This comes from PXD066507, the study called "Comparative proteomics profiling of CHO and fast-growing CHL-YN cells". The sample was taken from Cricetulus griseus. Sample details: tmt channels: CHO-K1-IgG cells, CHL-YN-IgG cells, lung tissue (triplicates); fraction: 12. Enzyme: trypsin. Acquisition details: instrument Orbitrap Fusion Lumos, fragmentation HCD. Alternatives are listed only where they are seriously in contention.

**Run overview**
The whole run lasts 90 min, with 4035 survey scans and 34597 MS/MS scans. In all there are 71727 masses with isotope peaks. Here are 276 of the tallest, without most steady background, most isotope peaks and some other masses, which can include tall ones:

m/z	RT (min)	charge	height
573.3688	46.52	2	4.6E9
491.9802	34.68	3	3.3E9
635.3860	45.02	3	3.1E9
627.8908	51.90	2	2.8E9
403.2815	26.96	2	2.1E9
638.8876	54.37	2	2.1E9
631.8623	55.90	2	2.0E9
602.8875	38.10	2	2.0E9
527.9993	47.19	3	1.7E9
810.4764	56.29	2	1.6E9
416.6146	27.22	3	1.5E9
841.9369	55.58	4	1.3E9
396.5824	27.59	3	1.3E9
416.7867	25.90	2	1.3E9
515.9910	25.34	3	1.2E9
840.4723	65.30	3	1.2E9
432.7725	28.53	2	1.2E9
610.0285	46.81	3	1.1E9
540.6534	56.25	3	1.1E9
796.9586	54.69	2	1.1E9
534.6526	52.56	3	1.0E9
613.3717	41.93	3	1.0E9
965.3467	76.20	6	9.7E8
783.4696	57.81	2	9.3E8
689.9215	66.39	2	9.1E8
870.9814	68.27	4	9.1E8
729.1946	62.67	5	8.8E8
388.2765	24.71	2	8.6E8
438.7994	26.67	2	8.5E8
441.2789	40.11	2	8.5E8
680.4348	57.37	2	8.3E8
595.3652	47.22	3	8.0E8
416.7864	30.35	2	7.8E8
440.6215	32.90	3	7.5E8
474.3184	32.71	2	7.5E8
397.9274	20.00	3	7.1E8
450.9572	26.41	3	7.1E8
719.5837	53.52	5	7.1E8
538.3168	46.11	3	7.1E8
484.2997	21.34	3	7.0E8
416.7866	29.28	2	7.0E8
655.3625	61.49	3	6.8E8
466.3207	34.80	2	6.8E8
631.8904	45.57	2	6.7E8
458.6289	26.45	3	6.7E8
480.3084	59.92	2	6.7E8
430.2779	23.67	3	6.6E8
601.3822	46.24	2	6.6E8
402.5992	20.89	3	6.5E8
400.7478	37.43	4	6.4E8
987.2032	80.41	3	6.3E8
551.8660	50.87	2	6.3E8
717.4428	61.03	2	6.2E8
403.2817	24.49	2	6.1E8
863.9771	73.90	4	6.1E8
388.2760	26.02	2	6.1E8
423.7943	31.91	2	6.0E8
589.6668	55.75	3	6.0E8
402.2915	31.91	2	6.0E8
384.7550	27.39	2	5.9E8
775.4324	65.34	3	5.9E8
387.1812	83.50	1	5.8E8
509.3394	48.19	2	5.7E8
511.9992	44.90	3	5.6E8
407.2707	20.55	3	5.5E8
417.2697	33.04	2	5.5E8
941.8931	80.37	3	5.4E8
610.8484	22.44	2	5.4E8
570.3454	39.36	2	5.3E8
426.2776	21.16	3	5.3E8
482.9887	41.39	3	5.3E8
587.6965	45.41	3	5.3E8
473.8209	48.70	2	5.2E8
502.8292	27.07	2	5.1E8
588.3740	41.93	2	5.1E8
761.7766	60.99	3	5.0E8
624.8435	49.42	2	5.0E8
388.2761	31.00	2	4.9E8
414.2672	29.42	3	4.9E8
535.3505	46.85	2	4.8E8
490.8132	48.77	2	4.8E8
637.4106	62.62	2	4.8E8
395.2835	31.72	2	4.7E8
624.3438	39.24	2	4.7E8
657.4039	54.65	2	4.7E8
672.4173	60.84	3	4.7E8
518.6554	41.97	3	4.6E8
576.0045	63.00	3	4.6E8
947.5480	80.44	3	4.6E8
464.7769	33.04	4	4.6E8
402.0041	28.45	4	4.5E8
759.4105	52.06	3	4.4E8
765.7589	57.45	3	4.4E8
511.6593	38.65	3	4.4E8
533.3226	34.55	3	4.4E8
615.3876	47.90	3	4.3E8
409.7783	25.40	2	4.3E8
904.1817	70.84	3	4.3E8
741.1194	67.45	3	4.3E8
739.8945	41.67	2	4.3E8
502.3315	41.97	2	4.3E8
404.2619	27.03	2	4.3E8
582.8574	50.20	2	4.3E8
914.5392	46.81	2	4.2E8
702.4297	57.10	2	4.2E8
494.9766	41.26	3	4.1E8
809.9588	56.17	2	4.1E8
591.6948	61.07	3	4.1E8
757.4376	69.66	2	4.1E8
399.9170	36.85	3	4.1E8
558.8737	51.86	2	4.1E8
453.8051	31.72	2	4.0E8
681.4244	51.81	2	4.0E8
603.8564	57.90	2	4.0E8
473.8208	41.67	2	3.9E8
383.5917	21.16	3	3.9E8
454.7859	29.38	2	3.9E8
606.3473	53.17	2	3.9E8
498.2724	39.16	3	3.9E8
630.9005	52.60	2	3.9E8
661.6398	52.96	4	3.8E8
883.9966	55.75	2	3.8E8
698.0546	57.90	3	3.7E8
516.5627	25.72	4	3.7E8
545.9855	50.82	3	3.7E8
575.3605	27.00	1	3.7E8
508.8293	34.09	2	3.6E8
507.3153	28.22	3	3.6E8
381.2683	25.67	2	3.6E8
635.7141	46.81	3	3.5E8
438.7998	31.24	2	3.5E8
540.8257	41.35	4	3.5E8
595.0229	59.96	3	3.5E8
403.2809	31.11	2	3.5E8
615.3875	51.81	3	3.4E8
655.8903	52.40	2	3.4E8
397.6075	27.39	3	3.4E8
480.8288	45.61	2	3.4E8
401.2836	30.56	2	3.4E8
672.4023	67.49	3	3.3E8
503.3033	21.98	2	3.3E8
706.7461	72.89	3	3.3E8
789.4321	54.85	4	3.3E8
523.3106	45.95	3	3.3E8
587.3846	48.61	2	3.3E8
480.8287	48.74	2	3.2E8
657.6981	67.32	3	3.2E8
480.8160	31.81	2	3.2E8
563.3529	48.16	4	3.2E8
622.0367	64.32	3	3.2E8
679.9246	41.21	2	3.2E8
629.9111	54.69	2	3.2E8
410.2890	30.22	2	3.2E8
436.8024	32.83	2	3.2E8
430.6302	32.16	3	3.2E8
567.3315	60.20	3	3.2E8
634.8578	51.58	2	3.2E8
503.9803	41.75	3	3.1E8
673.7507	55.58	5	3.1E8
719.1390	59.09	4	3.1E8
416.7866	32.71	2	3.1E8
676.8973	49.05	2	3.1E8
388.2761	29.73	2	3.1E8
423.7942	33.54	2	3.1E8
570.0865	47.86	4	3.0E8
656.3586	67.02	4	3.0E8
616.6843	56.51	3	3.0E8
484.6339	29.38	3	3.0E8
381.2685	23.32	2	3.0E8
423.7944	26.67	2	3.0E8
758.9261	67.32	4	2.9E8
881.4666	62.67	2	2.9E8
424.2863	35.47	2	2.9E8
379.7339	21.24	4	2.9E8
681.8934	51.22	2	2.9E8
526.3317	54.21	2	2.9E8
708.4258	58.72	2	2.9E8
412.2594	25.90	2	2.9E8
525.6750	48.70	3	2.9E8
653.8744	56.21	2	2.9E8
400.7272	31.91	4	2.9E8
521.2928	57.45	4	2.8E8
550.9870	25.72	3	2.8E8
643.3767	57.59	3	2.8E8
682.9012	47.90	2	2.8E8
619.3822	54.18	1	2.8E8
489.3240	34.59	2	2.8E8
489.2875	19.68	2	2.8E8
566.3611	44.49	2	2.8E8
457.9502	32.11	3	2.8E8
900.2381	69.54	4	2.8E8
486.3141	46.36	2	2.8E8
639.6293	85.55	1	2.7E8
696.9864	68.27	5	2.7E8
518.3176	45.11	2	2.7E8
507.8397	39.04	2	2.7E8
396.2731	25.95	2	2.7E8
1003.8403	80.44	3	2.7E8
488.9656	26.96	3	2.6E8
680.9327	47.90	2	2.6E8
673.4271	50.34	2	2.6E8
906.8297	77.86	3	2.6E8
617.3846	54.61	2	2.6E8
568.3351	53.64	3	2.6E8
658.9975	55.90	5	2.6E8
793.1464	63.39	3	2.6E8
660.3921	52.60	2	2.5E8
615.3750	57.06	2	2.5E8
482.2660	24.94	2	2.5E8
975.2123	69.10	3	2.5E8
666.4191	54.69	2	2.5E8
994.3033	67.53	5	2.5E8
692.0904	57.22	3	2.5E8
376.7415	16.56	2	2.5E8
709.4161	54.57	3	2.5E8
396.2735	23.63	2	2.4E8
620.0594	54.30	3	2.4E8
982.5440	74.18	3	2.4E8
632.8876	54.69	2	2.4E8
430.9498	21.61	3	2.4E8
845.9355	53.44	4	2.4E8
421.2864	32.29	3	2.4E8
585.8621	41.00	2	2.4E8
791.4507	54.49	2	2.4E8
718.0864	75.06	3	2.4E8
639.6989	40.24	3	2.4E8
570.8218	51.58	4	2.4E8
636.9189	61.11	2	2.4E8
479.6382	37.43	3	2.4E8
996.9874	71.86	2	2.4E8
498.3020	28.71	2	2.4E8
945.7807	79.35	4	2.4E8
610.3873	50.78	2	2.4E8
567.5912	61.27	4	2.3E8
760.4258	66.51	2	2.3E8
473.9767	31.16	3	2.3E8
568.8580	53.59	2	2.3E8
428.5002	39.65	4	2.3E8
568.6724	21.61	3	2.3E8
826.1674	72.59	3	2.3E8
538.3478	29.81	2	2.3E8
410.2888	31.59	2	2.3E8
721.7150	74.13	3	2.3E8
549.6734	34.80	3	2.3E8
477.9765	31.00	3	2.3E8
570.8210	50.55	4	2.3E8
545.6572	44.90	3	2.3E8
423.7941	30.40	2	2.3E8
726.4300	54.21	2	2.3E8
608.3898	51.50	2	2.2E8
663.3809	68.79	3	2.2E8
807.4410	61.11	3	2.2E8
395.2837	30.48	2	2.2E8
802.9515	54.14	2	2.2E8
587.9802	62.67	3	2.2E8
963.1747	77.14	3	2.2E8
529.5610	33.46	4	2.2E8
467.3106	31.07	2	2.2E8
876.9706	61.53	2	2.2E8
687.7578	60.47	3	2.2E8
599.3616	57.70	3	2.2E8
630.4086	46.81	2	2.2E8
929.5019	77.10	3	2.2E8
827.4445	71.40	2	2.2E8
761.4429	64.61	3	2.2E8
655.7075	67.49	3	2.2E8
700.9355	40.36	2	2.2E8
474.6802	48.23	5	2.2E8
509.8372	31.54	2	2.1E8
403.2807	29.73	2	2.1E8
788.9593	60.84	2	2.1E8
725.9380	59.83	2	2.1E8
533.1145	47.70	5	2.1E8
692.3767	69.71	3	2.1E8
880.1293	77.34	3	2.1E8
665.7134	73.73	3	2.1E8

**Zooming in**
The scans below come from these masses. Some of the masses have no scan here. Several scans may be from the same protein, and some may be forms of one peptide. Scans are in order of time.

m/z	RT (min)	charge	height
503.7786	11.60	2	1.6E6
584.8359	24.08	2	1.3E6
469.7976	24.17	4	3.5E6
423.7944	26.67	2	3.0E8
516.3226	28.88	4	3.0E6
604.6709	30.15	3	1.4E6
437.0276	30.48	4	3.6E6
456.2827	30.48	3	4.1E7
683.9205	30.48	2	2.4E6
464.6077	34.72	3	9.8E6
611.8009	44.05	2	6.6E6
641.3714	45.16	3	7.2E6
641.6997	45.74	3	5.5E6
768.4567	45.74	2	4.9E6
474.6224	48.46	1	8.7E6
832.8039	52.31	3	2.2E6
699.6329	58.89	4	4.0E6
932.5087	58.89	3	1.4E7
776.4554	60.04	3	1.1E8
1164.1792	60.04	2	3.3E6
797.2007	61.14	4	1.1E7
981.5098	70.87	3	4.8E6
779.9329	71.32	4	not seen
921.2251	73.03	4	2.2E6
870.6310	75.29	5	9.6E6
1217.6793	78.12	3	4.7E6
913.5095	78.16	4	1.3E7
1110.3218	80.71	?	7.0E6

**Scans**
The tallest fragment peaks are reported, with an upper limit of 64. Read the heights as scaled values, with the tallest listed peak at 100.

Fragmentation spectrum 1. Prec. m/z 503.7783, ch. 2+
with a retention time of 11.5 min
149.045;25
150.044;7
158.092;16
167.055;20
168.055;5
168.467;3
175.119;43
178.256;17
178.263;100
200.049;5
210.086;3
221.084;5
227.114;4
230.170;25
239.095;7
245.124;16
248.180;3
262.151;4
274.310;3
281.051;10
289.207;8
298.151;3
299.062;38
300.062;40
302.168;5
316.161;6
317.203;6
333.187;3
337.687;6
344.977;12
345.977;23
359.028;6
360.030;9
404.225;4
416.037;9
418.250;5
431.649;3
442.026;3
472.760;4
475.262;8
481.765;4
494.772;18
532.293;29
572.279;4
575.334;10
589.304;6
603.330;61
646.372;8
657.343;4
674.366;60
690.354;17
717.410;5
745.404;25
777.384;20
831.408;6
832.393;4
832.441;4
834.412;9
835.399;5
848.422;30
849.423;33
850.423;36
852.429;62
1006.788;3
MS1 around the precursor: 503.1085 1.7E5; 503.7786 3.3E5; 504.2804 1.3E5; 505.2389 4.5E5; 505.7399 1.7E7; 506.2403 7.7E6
Matched peaks: 175.119: y1 +R; 262.151: y2 +S; 333.187: y3 +A; 404.225: y4 +A; 475.262: y5 +A; 589.304: y6 +N; 690.354: y7 +T; 317.203: b1 +(tmt)-S; 418.250: b2 +T; 532.293: b3 +N; 603.330: b4 +A; 674.366: b5 +A; 745.404: b6 +A; 832.441: b7 +S; 158.092: y1-NH3; 245.124: y2-NH3; 316.161: y3-NH3; 572.279: y6-NH3; 657.343: b5-NH3; 289.207: a1; 575.334: a4; 646.372: a5; 717.410: a6; 494.772: precursor-H2O++; 230.170: whole tag
Match: (tmt)-STNAAASR
ID confidence: confident
From: Arginine and glutamate rich 1 (Arglu1, A0A8C2M911)

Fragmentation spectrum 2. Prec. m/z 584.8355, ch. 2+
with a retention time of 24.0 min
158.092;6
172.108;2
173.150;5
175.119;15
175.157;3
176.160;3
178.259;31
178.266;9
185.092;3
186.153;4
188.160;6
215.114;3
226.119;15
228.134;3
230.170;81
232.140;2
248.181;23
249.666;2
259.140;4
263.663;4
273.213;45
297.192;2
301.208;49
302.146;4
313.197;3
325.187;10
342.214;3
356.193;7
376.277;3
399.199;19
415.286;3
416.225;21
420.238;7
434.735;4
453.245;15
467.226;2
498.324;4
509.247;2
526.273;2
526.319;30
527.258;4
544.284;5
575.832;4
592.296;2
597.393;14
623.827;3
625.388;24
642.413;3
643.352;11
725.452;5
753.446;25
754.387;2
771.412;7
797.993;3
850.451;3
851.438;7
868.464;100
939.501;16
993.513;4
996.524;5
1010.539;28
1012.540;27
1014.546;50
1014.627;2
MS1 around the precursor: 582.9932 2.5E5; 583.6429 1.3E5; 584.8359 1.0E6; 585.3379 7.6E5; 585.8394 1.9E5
Matched peaks: 175.119: y1 +R; 232.140: y2 +G; 416.225: y4 +PS; 544.284: y5 +Q; 643.352: y6 +V; 771.412: y7 +Q; 868.464: y8 +P; 434.735: y8++; 301.208: b1 +(tmt)-A; 526.319: b3 +PQ; 625.388: b4 +V; 753.446: b5 +Q; 158.092: y1-NH3; 215.114: y2-NH3; 302.146: y3-NH3; 399.199: y4-NH3; 526.273: y5-H2O; 527.258: y5-NH3; 754.387: y7-NH3; 850.451: y8-H2O; 851.438: y8-NH3; 273.213: a1; 498.324: a3; 597.393: a4; 725.452: a5; 575.832: precursor-H2O++; 185.092: internal PS; 226.119: internal PQ; 228.134: internal QV; 325.187: internal PQV; 356.193: internal QVQ; 453.245: internal PQVQ; 230.170: whole tag
Match: (tmt)-APQVQPSGR
ID confidence: confident
From: LOW QUALITY PROTEIN: protein FAM8A1 isoform X2 (Fam8a1, A0A9J7GUV8)

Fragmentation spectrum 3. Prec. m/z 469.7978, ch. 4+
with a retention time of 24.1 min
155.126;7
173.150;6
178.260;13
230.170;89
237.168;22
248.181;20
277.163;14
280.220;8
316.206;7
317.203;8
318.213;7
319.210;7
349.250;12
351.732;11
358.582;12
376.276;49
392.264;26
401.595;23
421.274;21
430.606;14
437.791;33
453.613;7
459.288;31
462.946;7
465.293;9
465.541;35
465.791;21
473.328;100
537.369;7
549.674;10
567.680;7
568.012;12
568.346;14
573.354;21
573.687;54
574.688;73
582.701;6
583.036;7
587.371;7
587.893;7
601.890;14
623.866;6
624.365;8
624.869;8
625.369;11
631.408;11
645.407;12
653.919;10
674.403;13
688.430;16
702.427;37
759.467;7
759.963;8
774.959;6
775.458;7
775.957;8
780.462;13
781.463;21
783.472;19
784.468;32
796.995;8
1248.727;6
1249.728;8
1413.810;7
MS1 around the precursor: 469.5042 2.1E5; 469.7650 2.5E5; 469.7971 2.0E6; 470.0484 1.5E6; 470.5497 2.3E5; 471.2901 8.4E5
Matched peaks: 376.276: y1 +K(tmt); 473.328: y2 +P; 237.168: y2++; 587.371: y3 +N; 674.403: y4 +S; 537.369: b3++ +(tmt)-K(tmt)K(tmt)E; 358.582: b3+++; 601.890: b4++ +E; 401.595: b4+++; 645.407: b5++ +S; 430.606: b5+++; 702.427: b6++ +N; 465.293: precursor-H2O++++; 465.541: precursor-NH3++++; 230.170: whole tag; 465.791: precursor-NH3++++ isotope
Match: (tmt)-K(tmt)K(tmt)EESNPK(tmt)
ID confidence: confident
From: Nuclear speckle splicing regulatory protein 1 (Nsrp1, A0A9J7GC38)

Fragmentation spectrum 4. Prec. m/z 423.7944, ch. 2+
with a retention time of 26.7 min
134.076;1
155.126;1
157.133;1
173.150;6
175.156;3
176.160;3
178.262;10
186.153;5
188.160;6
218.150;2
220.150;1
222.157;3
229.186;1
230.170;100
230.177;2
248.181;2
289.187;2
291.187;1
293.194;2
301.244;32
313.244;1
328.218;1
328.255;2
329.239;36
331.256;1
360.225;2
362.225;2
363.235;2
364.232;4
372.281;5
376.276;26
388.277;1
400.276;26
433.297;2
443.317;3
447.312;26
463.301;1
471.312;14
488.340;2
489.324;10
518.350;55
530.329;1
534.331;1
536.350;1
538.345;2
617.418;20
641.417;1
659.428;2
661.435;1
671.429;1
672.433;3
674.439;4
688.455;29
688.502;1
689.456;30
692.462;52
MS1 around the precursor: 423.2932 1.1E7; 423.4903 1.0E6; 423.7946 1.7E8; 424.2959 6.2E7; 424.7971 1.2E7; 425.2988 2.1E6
Matched peaks: no ion series assigned
Match: no reliable match

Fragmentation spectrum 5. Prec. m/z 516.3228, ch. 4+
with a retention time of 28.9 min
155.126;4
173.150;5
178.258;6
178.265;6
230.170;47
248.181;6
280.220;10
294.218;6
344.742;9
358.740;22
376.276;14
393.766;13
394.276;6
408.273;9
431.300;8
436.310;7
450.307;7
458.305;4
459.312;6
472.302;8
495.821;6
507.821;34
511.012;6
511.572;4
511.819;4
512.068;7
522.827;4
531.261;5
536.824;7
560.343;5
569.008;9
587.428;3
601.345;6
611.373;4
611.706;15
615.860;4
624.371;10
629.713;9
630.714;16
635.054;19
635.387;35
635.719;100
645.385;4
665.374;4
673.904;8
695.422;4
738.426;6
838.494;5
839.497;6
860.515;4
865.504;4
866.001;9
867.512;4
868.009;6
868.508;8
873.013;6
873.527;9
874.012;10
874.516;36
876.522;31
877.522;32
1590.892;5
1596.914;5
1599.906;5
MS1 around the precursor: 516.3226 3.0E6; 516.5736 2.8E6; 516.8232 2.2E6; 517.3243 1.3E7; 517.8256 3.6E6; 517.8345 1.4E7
Matched peaks: 376.276: y1 +K(tmt); 431.300: y3++ +QK(tmt); 495.821: y4++ +E; 560.343: y5++ +E; 624.371: y6++ +Q; 673.904: y7++ +V; 738.426: y8++ +E; 587.428: b1 +(tmt)-K(tmt); 294.218: b1++; 358.740: b2++ +E; 408.273: b3++ +V; 472.302: b4++ +Q; 536.824: b5++ +E; 601.345: b6++ +E; 665.374: b7++ +Q; 615.860: y6-NH3++; 511.819: precursor-H2O++++; 512.068: precursor-NH3++++; 230.170: whole tag
Match: (tmt)-K(tmt)EVQEEQK(tmt)K(tmt)
ID confidence: confident
From: NAD(P)H dehydrogenase [quinone] 1 (Nqo1, G3I015)

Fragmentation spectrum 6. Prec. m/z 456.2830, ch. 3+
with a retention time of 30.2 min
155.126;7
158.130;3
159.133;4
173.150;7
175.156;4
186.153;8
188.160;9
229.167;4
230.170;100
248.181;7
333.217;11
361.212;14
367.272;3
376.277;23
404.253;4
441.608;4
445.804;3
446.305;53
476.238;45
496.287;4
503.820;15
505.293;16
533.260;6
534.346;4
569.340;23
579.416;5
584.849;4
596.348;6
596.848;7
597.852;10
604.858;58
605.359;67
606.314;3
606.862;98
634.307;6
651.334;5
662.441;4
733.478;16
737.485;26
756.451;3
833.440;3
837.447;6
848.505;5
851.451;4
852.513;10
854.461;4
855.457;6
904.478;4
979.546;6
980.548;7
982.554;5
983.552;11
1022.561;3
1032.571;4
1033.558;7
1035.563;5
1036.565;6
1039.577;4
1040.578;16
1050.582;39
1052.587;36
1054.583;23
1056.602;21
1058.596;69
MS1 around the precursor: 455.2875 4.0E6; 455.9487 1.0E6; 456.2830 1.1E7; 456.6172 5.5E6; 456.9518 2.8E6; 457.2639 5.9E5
Matched peaks: 534.346: y4; 446.305: y5++ +K(tmt); 503.820: y6++ +D; 361.212: b1 +(tmt)-M; 476.238: b2 +D; 980.548: b4 +K(tmt)F; 333.217: a1; 230.170: whole tag
Match: (tmt)-MDK(tmt)FVIR
ID confidence: fairly confident
From: Transcription elongation factor A (SII) N-terminal and central domain containing 2 (Tceanc2, G3GTM0)

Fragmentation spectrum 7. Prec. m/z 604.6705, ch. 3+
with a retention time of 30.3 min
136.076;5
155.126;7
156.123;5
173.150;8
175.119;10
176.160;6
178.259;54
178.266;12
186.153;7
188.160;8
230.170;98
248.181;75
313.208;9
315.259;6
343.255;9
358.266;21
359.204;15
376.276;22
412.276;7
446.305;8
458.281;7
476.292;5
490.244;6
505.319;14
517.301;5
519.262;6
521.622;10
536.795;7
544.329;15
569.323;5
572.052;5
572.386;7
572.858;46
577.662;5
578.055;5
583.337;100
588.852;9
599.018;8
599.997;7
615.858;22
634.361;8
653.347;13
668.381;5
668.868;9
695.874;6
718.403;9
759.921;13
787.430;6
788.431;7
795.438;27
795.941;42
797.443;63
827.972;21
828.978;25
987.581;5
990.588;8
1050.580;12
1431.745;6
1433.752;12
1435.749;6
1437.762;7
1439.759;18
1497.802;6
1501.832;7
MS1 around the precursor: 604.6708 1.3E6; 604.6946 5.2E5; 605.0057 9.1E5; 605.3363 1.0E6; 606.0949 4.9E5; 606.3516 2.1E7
Matched peaks: 376.276: y1 +K(tmt); 505.319: y2 +E; 634.361: y3 +E; 588.852: y6++ +ANK(tmt); 668.868: y7++ +C(cam); 718.403: y8++ +V; 358.266: y1-H2O; 544.329: y5-H2O++; 412.276: b2-CH4SO; 583.337: precursor-CH4SO+++; 230.170: whole tag
Match: (tmt)-M(ox)VC(cam)ANK(tmt)EEK(tmt)
ID confidence: fairly confident
From: Glutathione reductase (Gsr, A0A3L7IJ87)

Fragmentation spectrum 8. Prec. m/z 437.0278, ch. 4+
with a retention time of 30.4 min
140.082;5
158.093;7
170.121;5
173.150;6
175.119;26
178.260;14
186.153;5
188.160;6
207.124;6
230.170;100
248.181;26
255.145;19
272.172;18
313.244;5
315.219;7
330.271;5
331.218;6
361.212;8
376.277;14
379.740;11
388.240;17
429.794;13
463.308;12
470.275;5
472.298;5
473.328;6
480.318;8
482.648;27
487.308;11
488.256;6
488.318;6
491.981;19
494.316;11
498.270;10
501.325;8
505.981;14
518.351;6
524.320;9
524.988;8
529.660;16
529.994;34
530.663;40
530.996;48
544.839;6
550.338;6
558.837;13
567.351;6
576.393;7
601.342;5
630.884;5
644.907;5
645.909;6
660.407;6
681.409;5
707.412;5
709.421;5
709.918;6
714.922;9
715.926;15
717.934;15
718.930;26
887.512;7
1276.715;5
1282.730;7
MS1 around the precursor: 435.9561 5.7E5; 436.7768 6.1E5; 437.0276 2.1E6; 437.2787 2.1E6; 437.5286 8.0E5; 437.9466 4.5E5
Matched peaks: 175.119: y1 +R; 272.172: y2 +P; 315.219: y3++ +K(tmt); 379.740: y4++ +E; 887.512: y5 +E; 472.298: y8+++ +GIK(tmt); 331.218: b1 +(tmt)-T; 388.240: b2 +G; 501.325: b3 +I; 429.794: b4++ +K(tmt); 494.316: b5++ +E; 558.837: b6++ +E; 491.981: b7+++ +K(tmt); 158.093: y1-NH3; 255.145: y2-NH3; 473.328: a3; 230.170: whole tag
Match: (tmt)-TGIK(tmt)EEK(tmt)PR
ID confidence: confident
From: Nuclear speckle splicing regulatory protein 1 (Nsrp1, A0A9J7GC38)

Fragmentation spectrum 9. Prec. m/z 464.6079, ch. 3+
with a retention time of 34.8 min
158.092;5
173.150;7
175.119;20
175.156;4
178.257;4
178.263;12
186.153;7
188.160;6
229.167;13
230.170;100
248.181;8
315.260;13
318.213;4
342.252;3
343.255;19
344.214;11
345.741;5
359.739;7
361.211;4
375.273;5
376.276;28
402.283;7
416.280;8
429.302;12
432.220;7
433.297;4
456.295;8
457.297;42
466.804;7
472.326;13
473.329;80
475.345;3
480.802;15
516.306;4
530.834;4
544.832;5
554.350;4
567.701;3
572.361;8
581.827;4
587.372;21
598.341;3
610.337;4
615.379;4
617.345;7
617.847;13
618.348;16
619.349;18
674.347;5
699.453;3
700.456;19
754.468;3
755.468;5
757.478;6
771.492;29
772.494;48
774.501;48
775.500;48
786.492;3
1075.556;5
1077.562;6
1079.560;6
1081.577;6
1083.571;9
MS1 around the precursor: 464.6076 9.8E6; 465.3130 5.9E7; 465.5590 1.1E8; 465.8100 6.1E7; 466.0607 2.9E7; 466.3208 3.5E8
Matched peaks: 175.119: y1 +R; 432.220: y3 +QE; 674.347: y5 +LE; 516.306: y6++ +K(tmt); 361.211: b1 +(tmt)-M; 359.739: b2++ +K(tmt); 416.280: b3++ +L; 480.802: b4++ +E; 544.832: b5++ +Q; 158.092: y1-NH3; 700.456: b2-H2O; 230.170: whole tag
Match: (tmt)-MK(tmt)LEQER
ID confidence: fairly confident
From: Arginine and glutamate rich 1 (Arglu1, A0A8C2M911)

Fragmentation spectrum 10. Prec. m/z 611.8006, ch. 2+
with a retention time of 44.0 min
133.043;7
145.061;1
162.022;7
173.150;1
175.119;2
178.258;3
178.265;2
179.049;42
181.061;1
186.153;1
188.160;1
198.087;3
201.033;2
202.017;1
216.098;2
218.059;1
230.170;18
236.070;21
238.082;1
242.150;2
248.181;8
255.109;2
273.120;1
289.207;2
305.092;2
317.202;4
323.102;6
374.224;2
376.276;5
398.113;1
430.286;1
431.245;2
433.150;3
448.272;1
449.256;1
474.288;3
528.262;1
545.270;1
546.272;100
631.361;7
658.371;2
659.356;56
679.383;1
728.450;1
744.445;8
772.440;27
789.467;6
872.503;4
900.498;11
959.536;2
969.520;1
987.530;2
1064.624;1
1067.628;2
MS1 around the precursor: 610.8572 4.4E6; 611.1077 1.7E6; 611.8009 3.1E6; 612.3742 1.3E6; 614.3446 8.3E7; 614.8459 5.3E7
Matched peaks: 179.049: y1 +C(cam); 236.070: y2 +G; 323.102: y3 +S; 317.202: b1 +(tmt)-S; 374.224: b2 +G; 431.245: b3 +G; 546.272: b4 +D; 659.356: b5 +I; 772.440: b6 +L; 900.498: b7 +Q; 987.530: b8 +S; 218.059: y2-H2O; 305.092: y3-H2O; 433.150: y4-H2O; 528.262: b4-H2O; 969.520: b8-H2O; 289.207: a1; 631.361: a5; 744.445: a6; 872.503: a7; 959.536: a8; 145.061: internal SG; 198.087: internal QS-H2O; 216.098: internal QS; 242.150: internal LQ; 255.109: internal QSG-H2O; 273.120: internal QSG; 133.043: imm(C(cam)); 230.170: whole tag
Match: (tmt)-SGGDILQSGC(cam)
ID confidence: confident
From: Thioredoxin reductase 1, cytoplasmic (A0A8C2M8P0)

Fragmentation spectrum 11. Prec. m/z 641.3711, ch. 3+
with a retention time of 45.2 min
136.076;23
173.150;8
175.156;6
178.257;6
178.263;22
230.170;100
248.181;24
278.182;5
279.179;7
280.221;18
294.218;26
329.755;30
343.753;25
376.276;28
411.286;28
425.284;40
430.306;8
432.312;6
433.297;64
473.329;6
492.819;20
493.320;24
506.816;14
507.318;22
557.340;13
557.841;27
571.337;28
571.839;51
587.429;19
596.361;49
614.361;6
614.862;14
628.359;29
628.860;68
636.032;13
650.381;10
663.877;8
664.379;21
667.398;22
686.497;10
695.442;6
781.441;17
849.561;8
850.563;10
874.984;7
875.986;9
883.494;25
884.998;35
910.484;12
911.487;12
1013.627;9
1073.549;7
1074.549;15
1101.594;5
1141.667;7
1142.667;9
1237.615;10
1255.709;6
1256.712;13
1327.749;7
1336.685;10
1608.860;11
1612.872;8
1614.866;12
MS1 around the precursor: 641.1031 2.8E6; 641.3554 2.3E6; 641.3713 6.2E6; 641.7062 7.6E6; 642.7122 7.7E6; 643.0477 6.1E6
Matched peaks: 376.276: y1 +K(tmt); 433.297: y2 +G; 596.361: y3 +Y; 667.398: y4 +A; 781.441: y5 +N; 910.484: y6 +E; 1073.549: y7 +Y; 587.429: b1 +(tmt)-K(tmt); 294.218: b1++; 686.497: b2 +V; 343.753: b2++; 849.561: b3 +Y; 425.284: b3++; 506.816: b4++ +Y; 1141.667: b5 +E; 571.337: b5++; 1255.709: b6 +N; 628.359: b6++; 663.877: b7++ +A; 136.076: imm(Y); 230.170: whole tag; 911.487: y6 isotope; 1142.667: b5 isotope
Match: (tmt)-K(tmt)VYYENAYGK(tmt)
ID confidence: confident
From: Thioredoxin reductase 1, cytoplasmic (A0A8C2M8P0)

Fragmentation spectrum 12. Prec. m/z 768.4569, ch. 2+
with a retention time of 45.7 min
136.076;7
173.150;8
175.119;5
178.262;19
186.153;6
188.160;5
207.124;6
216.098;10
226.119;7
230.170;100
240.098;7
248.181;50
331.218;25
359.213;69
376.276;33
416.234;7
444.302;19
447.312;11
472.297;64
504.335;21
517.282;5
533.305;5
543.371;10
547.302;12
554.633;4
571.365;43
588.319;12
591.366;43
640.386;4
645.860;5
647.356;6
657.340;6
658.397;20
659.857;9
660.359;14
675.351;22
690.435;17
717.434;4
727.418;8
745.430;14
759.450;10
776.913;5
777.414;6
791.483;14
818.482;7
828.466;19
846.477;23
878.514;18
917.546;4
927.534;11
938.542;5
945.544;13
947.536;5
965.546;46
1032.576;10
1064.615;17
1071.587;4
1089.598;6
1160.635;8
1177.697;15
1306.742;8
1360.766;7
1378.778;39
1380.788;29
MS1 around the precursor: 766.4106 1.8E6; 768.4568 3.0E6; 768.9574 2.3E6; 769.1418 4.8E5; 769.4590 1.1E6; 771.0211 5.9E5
Matched peaks: 376.276: y1 +K(tmt); 447.312: y2 +A; 504.335: y3 +G; 591.366: y4 +S; 690.435: y5 +V; 791.483: y6 +T; 878.514: y7 +S; 965.546: y8 +S; 1064.615: y9 +V; 1177.697: y10 +L; 359.213: b1 +(tmt)-E; 472.297: b2 +L; 571.365: b3 +V; 658.397: b4 +S; 745.430: b5 +S; 846.477: b6 +T; 945.544: b7 +V; 1032.576: b8 +S; 1089.598: b9 +G; 1160.635: b10 +A; 947.536: y8-H2O; 640.386: b4-H2O; 727.418: b5-H2O; 828.466: b6-H2O; 927.534: b7-H2O; 1071.587: b9-H2O; 331.218: a1; 444.302: a2; 543.371: a3; 717.434: a5; 818.482: a6; 917.546: a7; 759.450: precursor-H2O++; 216.098: internal SGA; 230.170: whole tag
Match: (tmt)-ELVSSTVSGAK(tmt)
ID confidence: confident
From: Perilipin (H671_5g15172, A0A061I1Y6)

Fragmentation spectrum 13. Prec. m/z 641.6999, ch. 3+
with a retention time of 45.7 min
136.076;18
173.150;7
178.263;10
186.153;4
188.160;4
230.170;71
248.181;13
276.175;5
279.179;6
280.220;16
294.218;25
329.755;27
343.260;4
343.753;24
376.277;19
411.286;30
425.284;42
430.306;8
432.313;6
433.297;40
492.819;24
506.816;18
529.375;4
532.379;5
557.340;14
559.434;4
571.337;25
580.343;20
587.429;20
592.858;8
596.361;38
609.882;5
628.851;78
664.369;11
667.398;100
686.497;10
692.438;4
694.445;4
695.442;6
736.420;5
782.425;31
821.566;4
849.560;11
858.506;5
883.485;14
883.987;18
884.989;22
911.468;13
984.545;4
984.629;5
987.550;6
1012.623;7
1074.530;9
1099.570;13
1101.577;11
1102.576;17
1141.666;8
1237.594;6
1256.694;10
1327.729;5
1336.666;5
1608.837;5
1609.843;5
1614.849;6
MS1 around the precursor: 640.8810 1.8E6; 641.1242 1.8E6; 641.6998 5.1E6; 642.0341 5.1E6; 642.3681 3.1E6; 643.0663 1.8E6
Relative to scan 11, this peptide measures about 0.99 Da heavier. The peaks in common include that scan's b3++, b4++, b5, b5++, y1, y2, y3 and y4. Moved by the same mass, divided by the ion's charge: that scan's b6 to 1256.694, b6++ to 628.851, b7++ to 664.369, y5 to 782.425, y6 to 911.468.
Matched peaks: 376.277: y1 +K(tmt); 433.297: y2 +G; 596.361: y3 +Y; 667.398: y4 +A; 782.425: y5 +N(deam); 911.468: y6 +E; 1074.530: y7 +Y; 1237.594: y8 +Y; 1336.666: y9 +V; 587.429: b1 +(tmt)-K(tmt); 294.218: b1++; 686.497: b2 +V; 343.753: b2++; 849.560: b3 +Y; 425.284: b3++; 1012.623: b4 +Y; 506.816: b4++; 1141.666: b5 +E; 571.337: b5++; 1256.694: b6 +N(deam); 628.851: b6++; 1327.729: b7 +A; 664.369: b7++; 559.434: a1; 821.566: a3; 984.629: a4; 136.076: imm(Y); 230.170: whole tag
Match: (tmt)-K(tmt)VYYEN(deam)AYGK(tmt)
ID confidence: confident
From: Thioredoxin reductase 1, cytoplasmic (A0A8C2M8P0)

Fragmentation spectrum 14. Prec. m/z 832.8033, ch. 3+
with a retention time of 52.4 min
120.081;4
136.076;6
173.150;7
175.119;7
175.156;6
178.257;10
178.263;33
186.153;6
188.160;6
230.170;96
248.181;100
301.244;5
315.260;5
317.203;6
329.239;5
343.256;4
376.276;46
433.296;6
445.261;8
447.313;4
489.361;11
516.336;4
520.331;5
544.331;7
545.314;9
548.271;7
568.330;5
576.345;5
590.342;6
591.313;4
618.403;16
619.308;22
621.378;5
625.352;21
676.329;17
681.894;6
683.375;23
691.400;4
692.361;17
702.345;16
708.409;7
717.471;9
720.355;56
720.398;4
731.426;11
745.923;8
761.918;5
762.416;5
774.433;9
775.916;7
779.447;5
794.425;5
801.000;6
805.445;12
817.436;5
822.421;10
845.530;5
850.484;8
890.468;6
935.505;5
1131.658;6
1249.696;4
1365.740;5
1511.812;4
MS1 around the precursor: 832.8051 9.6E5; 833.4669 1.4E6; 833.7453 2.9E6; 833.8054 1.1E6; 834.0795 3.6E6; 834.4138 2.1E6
Matched peaks: 376.276: y1 +K(tmt); 433.296: y2 +G; 520.331: y3 +S; 621.378: y4 +T; 708.409: y5 +S; 779.447: y6 +A; 850.484: y7 +A; 805.445: y14++; 568.330: b6++; 1249.696: b7 +N; 625.352: b7++; 681.894: b8++ +L; 745.923: b9++ +Q; 774.433: b10++ +G; 762.416: y6-NH3; 120.081: imm(F); 230.170: whole tag
Match: (tmt)-NK(tmt)GEFTNLQGVAASTSGK(tmt)
ID confidence: confident
From: Tripartite motif-containing protein 2 (Trim2, A0A8C2LP75)

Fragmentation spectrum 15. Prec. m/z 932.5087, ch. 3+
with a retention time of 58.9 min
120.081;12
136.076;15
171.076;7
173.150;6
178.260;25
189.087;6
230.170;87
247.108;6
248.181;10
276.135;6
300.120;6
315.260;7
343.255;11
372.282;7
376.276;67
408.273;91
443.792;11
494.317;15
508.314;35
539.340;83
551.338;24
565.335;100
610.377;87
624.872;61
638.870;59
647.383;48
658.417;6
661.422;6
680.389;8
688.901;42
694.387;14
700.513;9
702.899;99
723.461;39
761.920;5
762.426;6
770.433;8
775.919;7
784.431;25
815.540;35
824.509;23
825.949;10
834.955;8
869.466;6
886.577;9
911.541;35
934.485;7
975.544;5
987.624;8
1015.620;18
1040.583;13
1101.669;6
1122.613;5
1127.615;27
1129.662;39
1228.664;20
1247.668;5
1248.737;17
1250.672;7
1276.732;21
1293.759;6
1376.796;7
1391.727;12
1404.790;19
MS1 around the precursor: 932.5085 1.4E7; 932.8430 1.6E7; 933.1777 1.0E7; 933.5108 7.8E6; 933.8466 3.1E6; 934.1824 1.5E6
Matched peaks: 376.276: y1 +K(tmt); 539.340: y2 +Y; 610.377: y3 +A; 723.461: y4 +L; 824.509: y5 +T; 911.541: y6 +S; 1040.583: y7 +E; 1127.615: y8 +S; 1228.664: y9 +T; 1391.727: y10 +Y; 343.255: b1 +(tmt)-L; 700.513: b2 +K(tmt); 815.540: b3 +D; 408.273: b3++; 886.577: b4 +A; 443.792: b4++; 1015.620: b5 +E; 508.314: b5++; 1129.662: b6 +N; 565.335: b6++; 1276.732: b7 +F; 638.870: b7++; 1404.790: b8 +Q; 702.899: b8++; 784.431: b9++ +Y; 834.955: b10++ +T; 694.387: b8-NH3++; 775.919: b9-NH3++; 825.949: b10-H2O++; 869.466: b11-H2O++; 934.485: b12-NH3++; 315.260: a1; 987.624: a5; 1101.669: a6; 1248.737: a7; 1376.796: a8; 171.076: internal TS-H2O; 189.087: internal TS; 276.135: internal FQ; 120.081: imm(F); 136.076: imm(Y); 230.170: whole tag
Match: (tmt)-LK(tmt)DAENFQYTSESTLAYK(tmt)
ID confidence: confident
From: NAD(P)H dehydrogenase [quinone] 1 (Nqo1, G3I015)

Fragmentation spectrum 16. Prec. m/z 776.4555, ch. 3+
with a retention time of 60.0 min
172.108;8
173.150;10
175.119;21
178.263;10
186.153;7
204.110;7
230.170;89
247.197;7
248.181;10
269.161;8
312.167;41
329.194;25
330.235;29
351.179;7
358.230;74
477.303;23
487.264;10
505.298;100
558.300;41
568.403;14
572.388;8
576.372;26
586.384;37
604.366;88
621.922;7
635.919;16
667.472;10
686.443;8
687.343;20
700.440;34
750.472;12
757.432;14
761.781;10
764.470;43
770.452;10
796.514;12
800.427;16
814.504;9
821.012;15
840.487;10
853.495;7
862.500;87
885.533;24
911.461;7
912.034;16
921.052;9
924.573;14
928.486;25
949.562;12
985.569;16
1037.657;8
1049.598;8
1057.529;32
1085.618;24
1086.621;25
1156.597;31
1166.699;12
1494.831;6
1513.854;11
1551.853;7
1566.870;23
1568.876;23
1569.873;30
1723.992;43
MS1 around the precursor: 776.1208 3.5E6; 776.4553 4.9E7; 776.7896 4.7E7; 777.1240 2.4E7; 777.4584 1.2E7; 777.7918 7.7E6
Matched peaks: 175.119: y1 +R; 329.194: y3 +PG; 487.264: y5 +GT; 558.300: y6 +A; 687.343: y7 +E; 800.427: y8 +I; 928.486: y9 +Q; 1057.529: y10 +E; 1156.597: y11 +V; 1513.854: y12 +K(tmt); 757.432: y12++; 1723.992: y14 +PI; 862.500: y14++; 912.034: y15++ +V; 985.569: y16++ +F; 358.230: b1 +(tmt)-Q; 505.298: b2 +F; 604.366: b3 +V; 814.504: b5 +PI; 586.384: b6++ +K(tmt); 635.919: b7++ +V; 700.440: b8++ +E; 764.470: b9++ +Q; 821.012: b10++ +I; 885.533: b11++ +E; 921.052: b12++ +A; 949.562: b13++ +G; 312.167: y3-NH3; 911.461: y9-NH3; 853.495: y14-H2O++; 330.235: a1; 477.303: a2; 576.372: a3; 770.452: precursor-H2O+++; 568.403: internal PIK(tmt); 667.472: internal VPIK(tmt); 796.514: internal PIK(tmt)VE; 924.573: internal PIK(tmt)VEQ; 230.170: whole tag
Match: (tmt)-QFVPIK(tmt)VEQIEAGTPGR
ID confidence: confident
From: Thioredoxin reductase 1, cytoplasmic (A0A8C2M8P0)

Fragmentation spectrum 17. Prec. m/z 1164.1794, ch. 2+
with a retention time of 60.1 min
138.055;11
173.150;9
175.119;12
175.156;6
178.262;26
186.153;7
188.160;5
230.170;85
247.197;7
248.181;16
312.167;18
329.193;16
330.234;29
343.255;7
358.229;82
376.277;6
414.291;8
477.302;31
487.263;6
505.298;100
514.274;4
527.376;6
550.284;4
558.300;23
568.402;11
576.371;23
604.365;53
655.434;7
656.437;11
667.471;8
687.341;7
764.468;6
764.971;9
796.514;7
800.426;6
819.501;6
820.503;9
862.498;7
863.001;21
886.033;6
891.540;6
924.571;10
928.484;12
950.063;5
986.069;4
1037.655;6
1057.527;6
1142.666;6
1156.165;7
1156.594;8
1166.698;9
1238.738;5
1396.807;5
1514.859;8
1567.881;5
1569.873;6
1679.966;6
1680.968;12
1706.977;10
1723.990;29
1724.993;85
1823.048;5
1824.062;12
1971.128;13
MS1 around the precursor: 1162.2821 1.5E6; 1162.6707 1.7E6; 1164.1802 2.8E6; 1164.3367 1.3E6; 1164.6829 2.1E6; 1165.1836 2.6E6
The same neutral mass as scan 16, at another charge and at about the same time. Shared peaks include scan 16's y6, y7, y8, y9, y10, y11, y14 and y14++.
Matched peaks: 175.119: y1 +R; 329.193: y3 +PG; 487.263: y5 +GT; 558.300: y6 +A; 687.341: y7 +E; 800.426: y8 +I; 928.484: y9 +Q; 1057.527: y10 +E; 1156.594: y11 +V; 1723.990: y14 +PIK(tmt); 862.498: y14++; 1823.048: y15 +V; 358.229: b1 +(tmt)-Q; 505.298: b2 +F; 604.365: b3 +V; 764.468: b9++; 312.167: y3-NH3; 1706.977: y14-NH3; 1824.062: b12-NH3; 330.234: a1; 477.302: a2; 576.371: a3; 568.402: internal PIK(tmt); 667.471: internal VPIK(tmt); 796.514: internal PIK(tmt)VE; 924.571: internal PIK(tmt)VEQ; 230.170: whole tag; 764.971: b9++ isotope
Match: (tmt)-QFVPIK(tmt)VEQIEAGTPGR
ID confidence: confident
From: Thioredoxin reductase 1, cytoplasmic (A0A8C2M8P0)

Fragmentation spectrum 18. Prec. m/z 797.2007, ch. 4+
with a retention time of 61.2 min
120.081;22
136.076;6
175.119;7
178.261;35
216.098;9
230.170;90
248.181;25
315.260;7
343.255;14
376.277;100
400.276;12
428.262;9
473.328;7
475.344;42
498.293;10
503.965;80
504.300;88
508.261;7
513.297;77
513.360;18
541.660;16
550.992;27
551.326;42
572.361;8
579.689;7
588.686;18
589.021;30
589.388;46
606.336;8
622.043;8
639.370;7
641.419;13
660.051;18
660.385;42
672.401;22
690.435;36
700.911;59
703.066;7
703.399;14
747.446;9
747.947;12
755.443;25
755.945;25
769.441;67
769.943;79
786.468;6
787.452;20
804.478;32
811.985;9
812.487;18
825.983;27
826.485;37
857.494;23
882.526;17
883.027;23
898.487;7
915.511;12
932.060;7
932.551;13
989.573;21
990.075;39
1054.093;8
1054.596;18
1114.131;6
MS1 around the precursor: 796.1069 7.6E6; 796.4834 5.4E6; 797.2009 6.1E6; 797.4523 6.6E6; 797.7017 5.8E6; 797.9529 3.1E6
Matched peaks: 376.277: y1 +K(tmt); 475.344: y2 +V; 589.388: y3 +N; 690.435: y4 +T; 804.478: y5 +N; 343.255: b1 +(tmt)-L; 400.276: b2 +G; 513.360: b3 +I; 641.419: b4 +Q; 857.494: b6 +TD; 672.401: b8++ +EK(tmt); 700.911: b9++ +G; 769.441: b10++ +H; 513.297: b10+++; 825.983: b11++ +I; 550.992: b11+++; 882.526: b12++ +I; 588.686: b12+++; 932.060: b13++ +V; 989.573: b14++ +D; 660.051: b14+++; 1054.093: b15++ +E; 703.066: b15+++; 572.361: y3-NH3; 786.468: y5-H2O; 787.452: y5-NH3; 915.511: y6-NH3; 315.260: a1; 216.098: internal NT; 120.081: imm(F); 230.170: whole tag; 551.326: b11+++ isotope; 589.021: b12+++ isotope; 660.385: b14+++ isotope; 703.399: b15+++ isotope; 769.943: b10++ isotope; 826.485: b11++ isotope; 883.027: b12++ isotope; 990.075: b14++ isotope; 1054.596: b15++ isotope
Match: (tmt)-LGIQTDEK(tmt)GHIIVDEFQNTNVK(tmt)
ID confidence: confident
From: Glutathione reductase (Gsr, A0A3L7IJ87)

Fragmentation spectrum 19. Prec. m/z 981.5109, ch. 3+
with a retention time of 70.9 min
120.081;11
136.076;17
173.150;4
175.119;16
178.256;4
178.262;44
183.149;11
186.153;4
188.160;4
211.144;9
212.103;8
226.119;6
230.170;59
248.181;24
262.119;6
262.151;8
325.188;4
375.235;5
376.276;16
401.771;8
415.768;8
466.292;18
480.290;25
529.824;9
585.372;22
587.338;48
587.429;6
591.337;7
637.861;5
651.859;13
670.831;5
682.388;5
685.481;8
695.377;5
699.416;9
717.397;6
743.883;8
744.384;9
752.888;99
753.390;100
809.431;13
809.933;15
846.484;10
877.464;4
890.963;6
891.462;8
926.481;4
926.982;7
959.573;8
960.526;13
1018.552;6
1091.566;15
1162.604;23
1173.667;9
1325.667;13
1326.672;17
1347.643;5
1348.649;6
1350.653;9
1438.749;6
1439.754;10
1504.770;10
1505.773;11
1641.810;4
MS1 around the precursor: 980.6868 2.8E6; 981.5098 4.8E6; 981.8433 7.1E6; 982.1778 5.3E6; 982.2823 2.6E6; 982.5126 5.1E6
Matched peaks: 175.119: y1 +R; 262.151: y2 +S; 375.235: y3 +I; 585.372: y5 +PI; 699.416: y6 +N; 846.484: y7 +F; 960.526: y8 +N; 1091.566: y9 +M; 1162.604: y10 +A; 1325.667: y11 +Y; 1438.749: y12 +L; 587.429: b1 +(tmt)-K(tmt); 415.768: b3++ +GW; 959.573: b4 +E; 480.290: b4++; 529.824: b5++ +V; 1173.667: b6 +D; 587.338: b6++; 651.859: b7++ +E; 695.377: b8++ +S; 1504.770: b9 +D; 752.888: b9++; 809.431: b10++ +L; 890.963: b11++ +Y; 926.481: b12++ +A; 682.388: y6-NH3; 743.883: b9-H2O++; 183.149: internal PI-CO; 211.144: internal PI; 212.103: internal NP; 262.119: internal NF; 325.188: internal NPI; 120.081: imm(F); 136.076: imm(Y); 230.170: whole tag; 744.384: b9-H2O++ isotope; 753.390: b9++ isotope; 809.933: b10++ isotope; 891.462: b11++ isotope; 926.982: b12++ isotope; 1326.672: y11 isotope; 1439.754: y12 isotope; 1505.773: b9 isotope
Match: (tmt)-K(tmt)GWEVDESDLYAMNFNPIISR
ID confidence: confident
From: NAD(P)H dehydrogenase [quinone] 1 (Nqo1, G3I015)

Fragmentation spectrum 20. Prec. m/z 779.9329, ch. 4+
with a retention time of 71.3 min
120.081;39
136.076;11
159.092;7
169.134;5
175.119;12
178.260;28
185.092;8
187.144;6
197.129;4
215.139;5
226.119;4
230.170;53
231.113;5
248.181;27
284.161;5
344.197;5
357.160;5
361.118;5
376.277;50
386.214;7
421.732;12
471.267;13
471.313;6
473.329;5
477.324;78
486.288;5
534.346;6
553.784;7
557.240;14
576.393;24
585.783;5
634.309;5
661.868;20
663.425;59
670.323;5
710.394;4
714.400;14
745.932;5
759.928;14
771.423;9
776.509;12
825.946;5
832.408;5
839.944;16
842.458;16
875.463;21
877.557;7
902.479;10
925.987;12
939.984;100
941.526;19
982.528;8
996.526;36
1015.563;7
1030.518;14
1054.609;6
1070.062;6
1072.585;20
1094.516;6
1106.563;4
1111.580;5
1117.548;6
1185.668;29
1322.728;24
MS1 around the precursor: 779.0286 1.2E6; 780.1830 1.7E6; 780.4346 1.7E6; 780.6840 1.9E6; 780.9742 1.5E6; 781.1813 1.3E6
Matched peaks: 376.277: y1 +K(tmt); 477.324: y2 +T; 576.393: y3 +V; 663.425: y4 +S; 776.509: y5 +L; 877.557: y6 +T; 486.288: b2 +(tmt)-QQ; 714.400: b4 +LD; 902.479: b6 +ST; 1015.563: b7 +I; 1072.585: b8 +G; 1185.668: b9 +I; 1322.728: b10 +H; 661.868: b10++; 710.394: b11++ +P; 759.928: b12++ +V; 839.944: b13++ +C(cam); 875.463: b14++ +A; 939.984: b15++ +E; 996.526: b16++ +I; 1070.062: b17++ +F; 1111.580: b18-H2O++; 169.134: internal PV-CO; 187.144: internal TI-CO; 197.129: internal PV; 215.139: internal TI; 357.160: internal PVC(cam); 361.118: internal C(cam)AE; 557.240: internal PVC(cam)AE; 670.323: internal PVC(cam)AEI; 120.081: imm(F); 230.170: whole tag
Match: (tmt)-QQLDSTIGIHPVC(cam)AEIFTTLSVTK(tmt)
ID confidence: confident
From: Thioredoxin reductase 1, cytoplasmic (A0A8C2M8P0)

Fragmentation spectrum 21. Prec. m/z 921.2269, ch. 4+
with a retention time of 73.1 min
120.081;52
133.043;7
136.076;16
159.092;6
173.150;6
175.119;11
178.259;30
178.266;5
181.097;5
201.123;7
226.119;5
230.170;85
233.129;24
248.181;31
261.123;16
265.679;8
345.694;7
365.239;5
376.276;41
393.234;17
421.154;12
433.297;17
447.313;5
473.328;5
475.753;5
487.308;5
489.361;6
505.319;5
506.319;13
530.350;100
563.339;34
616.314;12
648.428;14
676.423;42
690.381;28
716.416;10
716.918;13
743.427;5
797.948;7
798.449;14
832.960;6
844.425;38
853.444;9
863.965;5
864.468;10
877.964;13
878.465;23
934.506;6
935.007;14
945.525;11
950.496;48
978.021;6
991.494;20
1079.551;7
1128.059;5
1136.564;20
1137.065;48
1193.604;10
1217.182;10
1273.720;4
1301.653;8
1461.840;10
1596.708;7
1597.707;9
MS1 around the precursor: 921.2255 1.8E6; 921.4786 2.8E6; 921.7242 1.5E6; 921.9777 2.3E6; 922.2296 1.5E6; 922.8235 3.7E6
Matched peaks: 376.276: y1 +K(tmt); 433.297: y2 +G; 530.350: y3 +P; 265.679: y3++; 690.381: y4 +C(cam); 345.694: y4++; 853.444: y5 +Y; 950.496: y6 +P; 475.753: y6++; 393.234: b1 +(tmt)-Y; 506.319: b2 +L; 563.339: b3 +G; 676.423: b4 +I; 945.525: b7 +PGD; 716.416: b9++ +K(tmt)E; 797.948: b10++ +Y; 877.964: b11++ +C(cam); 934.506: b12++ +I; 978.021: b13++ +S; 1136.564: b16++ +SDD; 1128.059: b16-NH3++; 1301.653: b19-NH3++; 365.239: a1; 648.428: a4; 201.123: internal IS; 233.129: internal PY-CO; 261.123: internal PY; 421.154: internal PYC(cam); 487.308: internal K(tmt)E; 120.081: imm(F); 133.043: imm(C(cam)); 136.076: imm(Y); 230.170: whole tag; 716.918: b9++ isotope; 878.465: b11++ isotope; 1137.065: b16++ isotope
Match: (tmt)-YLGIPGDK(tmt)EYC(cam)ISSDDLFSLPYC(cam)PGK(tmt)
ID confidence: confident
From: Thioredoxin reductase 1, cytoplasmic (A0A8C2M8P0)

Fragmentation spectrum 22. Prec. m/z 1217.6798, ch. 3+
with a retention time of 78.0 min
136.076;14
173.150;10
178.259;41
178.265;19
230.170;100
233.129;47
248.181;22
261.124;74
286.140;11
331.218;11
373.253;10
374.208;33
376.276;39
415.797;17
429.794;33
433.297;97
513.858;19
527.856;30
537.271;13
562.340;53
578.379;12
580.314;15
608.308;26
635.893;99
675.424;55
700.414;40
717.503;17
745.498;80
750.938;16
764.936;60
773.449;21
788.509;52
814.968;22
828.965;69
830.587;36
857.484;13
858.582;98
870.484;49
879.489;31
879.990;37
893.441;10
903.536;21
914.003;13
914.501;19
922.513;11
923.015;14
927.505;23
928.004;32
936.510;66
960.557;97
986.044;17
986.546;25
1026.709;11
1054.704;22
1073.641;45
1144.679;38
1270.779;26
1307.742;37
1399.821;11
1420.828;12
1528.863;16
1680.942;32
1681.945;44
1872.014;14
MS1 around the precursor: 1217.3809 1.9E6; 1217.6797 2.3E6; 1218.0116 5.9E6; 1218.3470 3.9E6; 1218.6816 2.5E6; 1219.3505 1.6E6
Matched peaks: 376.276: y1 +K(tmt); 433.297: y2 +G; 562.340: y3 +E; 675.424: y4 +L; 788.509: y5 +I; 903.536: y6 +D; 960.557: y7 +G; 1073.641: y8 +I; 1144.679: y9 +A; 1307.742: y10 +Y; 1420.828: y11 +I; 1680.942: y13 +PY; 331.218: b1 +(tmt)-T; 745.498: b3 +GK(tmt); 373.253: b3++; 858.582: b4 +I; 429.794: b4++; 1054.704: b6 +PV; 527.856: b6++; 578.379: b7++ +T; 1270.779: b8 +D; 635.893: b8++; 1399.821: b9 +E; 700.414: b9++; 1528.863: b10 +E; 764.936: b10++; 828.965: b11++ +Q; 879.489: b12++ +T; 1872.014: b13 +N; 936.510: b13++; 986.044: b14++ +V; 870.484: b12-H2O++; 927.505: b13-H2O++; 928.004: b13-NH3++; 717.503: a3; 830.587: a4; 1026.709: a6; 233.129: internal PY-CO; 261.124: internal PY; 286.140: internal IGD; 374.208: internal PYI; 537.271: internal PYIY; 608.308: internal PYIYA; 136.076: imm(Y); 230.170: whole tag; 879.990: b12++ isotope; 986.546: b14++ isotope; 1681.945: y13 isotope
Match: (tmt)-TGK(tmt)IPVTDEEQTNVPYIYAIGDILEGK(tmt)
ID confidence: confident
From: Thioredoxin reductase 1, cytoplasmic (A0A8C2M8P0)

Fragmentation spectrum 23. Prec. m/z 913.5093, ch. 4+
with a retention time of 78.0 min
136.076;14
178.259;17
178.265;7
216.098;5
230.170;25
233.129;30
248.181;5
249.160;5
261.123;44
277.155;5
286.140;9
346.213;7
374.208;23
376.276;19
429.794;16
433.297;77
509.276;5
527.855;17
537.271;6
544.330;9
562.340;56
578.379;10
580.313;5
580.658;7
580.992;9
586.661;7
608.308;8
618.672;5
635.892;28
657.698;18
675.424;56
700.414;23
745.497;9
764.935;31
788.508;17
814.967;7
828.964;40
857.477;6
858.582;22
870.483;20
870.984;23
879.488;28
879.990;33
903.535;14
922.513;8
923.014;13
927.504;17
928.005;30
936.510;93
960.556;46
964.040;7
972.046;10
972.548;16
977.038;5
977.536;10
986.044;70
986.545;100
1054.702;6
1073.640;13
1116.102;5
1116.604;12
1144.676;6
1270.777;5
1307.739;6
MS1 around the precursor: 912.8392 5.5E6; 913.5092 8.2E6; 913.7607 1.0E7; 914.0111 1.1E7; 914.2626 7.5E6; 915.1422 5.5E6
The same neutral mass as scan 22, at another charge and at about the same time. The peaks in common include that scan's y3, y4, y5, y6, y7, y8, y9 and y10.
Matched peaks: 376.276: y1 +K(tmt); 433.297: y2 +G; 562.340: y3 +E; 675.424: y4 +L; 788.508: y5 +I; 903.535: y6 +D; 960.556: y7 +G; 1073.640: y8 +I; 1144.676: y9 +A; 1307.739: y10 +Y; 745.497: b3 +(tmt)-TGK(tmt); 858.582: b4 +I; 429.794: b4++; 1054.702: b6 +PV; 527.855: b6++; 578.379: b7++ +T; 1270.777: b8 +D; 635.892: b8++; 700.414: b9++ +E; 764.935: b10++ +E; 828.964: b11++ +Q; 879.488: b12++ +T; 936.510: b13++ +N; 986.044: b14++ +V; 1116.102: b16++ +PY; 544.330: y3-H2O; 870.483: b12-H2O++; 927.504: b13-H2O++; 928.005: b13-NH3++; 977.038: b14-H2O++; 977.536: b14-NH3++; 216.098: internal TN; 233.129: internal PY-CO; 249.160: internal YI-CO; 261.123: internal PY; 277.155: internal YI; 286.140: internal IGD; 374.208: internal PYI; 537.271: internal PYIY; 608.308: internal PYIYA; 136.076: imm(Y); 230.170: whole tag; 870.984: b12-H2O++ isotope; 879.990: b12++ isotope; 986.545: b14++ isotope; 1116.604: b16++ isotope
Match: (tmt)-TGK(tmt)IPVTDEEQTNVPYIYAIGDILEGK(tmt)
ID confidence: confident
From: Thioredoxin reductase 1, cytoplasmic (A0A8C2M8P0)

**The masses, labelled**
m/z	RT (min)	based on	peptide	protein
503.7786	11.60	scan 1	(tmt)-STNAAASR	Arglu1
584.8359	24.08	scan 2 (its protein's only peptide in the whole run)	(tmt)-APQVQPSGR	Fam8a1 (rests on one peptide)
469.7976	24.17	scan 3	(tmt)-K(tmt)K(tmt)EESNPK(tmt)	Nsrp1
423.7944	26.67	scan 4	unknown	-
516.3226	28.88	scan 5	(tmt)-K(tmt)EVQEEQK(tmt)K(tmt)	Nqo1
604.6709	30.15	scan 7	(tmt)-M(ox)VC(cam)ANK(tmt)EEK(tmt)	Gsr
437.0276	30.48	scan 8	(tmt)-TGIK(tmt)EEK(tmt)PR	Nsrp1
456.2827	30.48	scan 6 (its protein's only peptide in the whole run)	(tmt)-MDK(tmt)FVIR	Tceanc2 (rests on one peptide)
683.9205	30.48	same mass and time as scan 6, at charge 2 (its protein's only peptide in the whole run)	(tmt)-MDK(tmt)FVIR	Tceanc2 (rests on one peptide)
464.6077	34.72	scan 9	(tmt)-MK(tmt)LEQER	Arglu1
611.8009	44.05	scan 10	(tmt)-SGGDILQSGC(cam)	Thioredoxin reductase 1, cytoplasmic (A0A8C2M8P0)
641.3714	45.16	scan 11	(tmt)-K(tmt)VYYENAYGK(tmt)	Thioredoxin reductase 1, cytoplasmic (A0A8C2M8P0)
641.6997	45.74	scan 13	(tmt)-K(tmt)VYYEN(deam)AYGK(tmt)	Thioredoxin reductase 1, cytoplasmic (A0A8C2M8P0)
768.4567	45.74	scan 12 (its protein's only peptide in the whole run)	(tmt)-ELVSSTVSGAK(tmt)	Perilipin (A0A061I1Y6) (rests on one peptide)
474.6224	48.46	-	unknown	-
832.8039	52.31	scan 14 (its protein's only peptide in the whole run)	(tmt)-NK(tmt)GEFTNLQGVAASTSGK(tmt)	Trim2 (rests on one peptide)
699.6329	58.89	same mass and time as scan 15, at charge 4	(tmt)-LK(tmt)DAENFQYTSESTLAYK(tmt)	Nqo1
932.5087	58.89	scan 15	(tmt)-LK(tmt)DAENFQYTSESTLAYK(tmt)	Nqo1
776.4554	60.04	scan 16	(tmt)-QFVPIK(tmt)VEQIEAGTPGR	Thioredoxin reductase 1, cytoplasmic (A0A8C2M8P0)
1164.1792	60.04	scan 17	(tmt)-QFVPIK(tmt)VEQIEAGTPGR	Thioredoxin reductase 1, cytoplasmic (A0A8C2M8P0)
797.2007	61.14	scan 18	(tmt)-LGIQTDEK(tmt)GHIIVDEFQNTNVK(tmt)	Gsr
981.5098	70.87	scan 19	(tmt)-K(tmt)GWEVDESDLYAMNFNPIISR	Nqo1
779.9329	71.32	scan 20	(tmt)-QQLDSTIGIHPVC(cam)AEIFTTLSVTK(tmt)	Thioredoxin reductase 1, cytoplasmic (A0A8C2M8P0)
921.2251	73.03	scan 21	(tmt)-YLGIPGDK(tmt)EYC(cam)ISSDDLFSLPYC(cam)PGK(tmt)	Thioredoxin reductase 1, cytoplasmic (A0A8C2M8P0)
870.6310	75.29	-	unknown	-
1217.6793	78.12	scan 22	(tmt)-TGK(tmt)IPVTDEEQTNVPYIYAIGDILEGK(tmt)	Thioredoxin reductase 1, cytoplasmic (A0A8C2M8P0)
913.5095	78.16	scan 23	(tmt)-TGK(tmt)IPVTDEEQTNVPYIYAIGDILEGK(tmt)	Thioredoxin reductase 1, cytoplasmic (A0A8C2M8P0)
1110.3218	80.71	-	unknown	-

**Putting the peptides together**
- Scans 1 and 9: 2 peptides of Arginine and glutamate rich 1 (Arglu1, A0A8C2M911). These scans cover residues 60-67 and 236-242 of its 271 residues.
- Scans 3 and 8: 2 peptides of Nuclear speckle splicing regulatory protein 1 (Nsrp1, A0A9J7GC38). These scans cover residues 85-92 and 207-215 of its 539 residues.
- Scans 5, 15 and 19: 3 peptides of NAD(P)H dehydrogenase [quinone] 1 (Nqo1, G3I015). These scans cover residues 33-53, 60-77 and 241-249 of its 274 residues.
- Scans 7 and 18: 2 peptides of Glutathione reductase (Gsr, A0A3L7IJ87). These scans cover residues 323-344 and 441-449 of its 498 residues.
- Scans 10, 11, 13, 16, 17, 20, 21, 22 and 23: 6 peptides of Thioredoxin reductase 1, cytoplasmic (A0A8C2M8P0). These scans cover residues 262-271, 305-330, 388-404, 451-477, 601-624 and 626-635 of its 635 residues.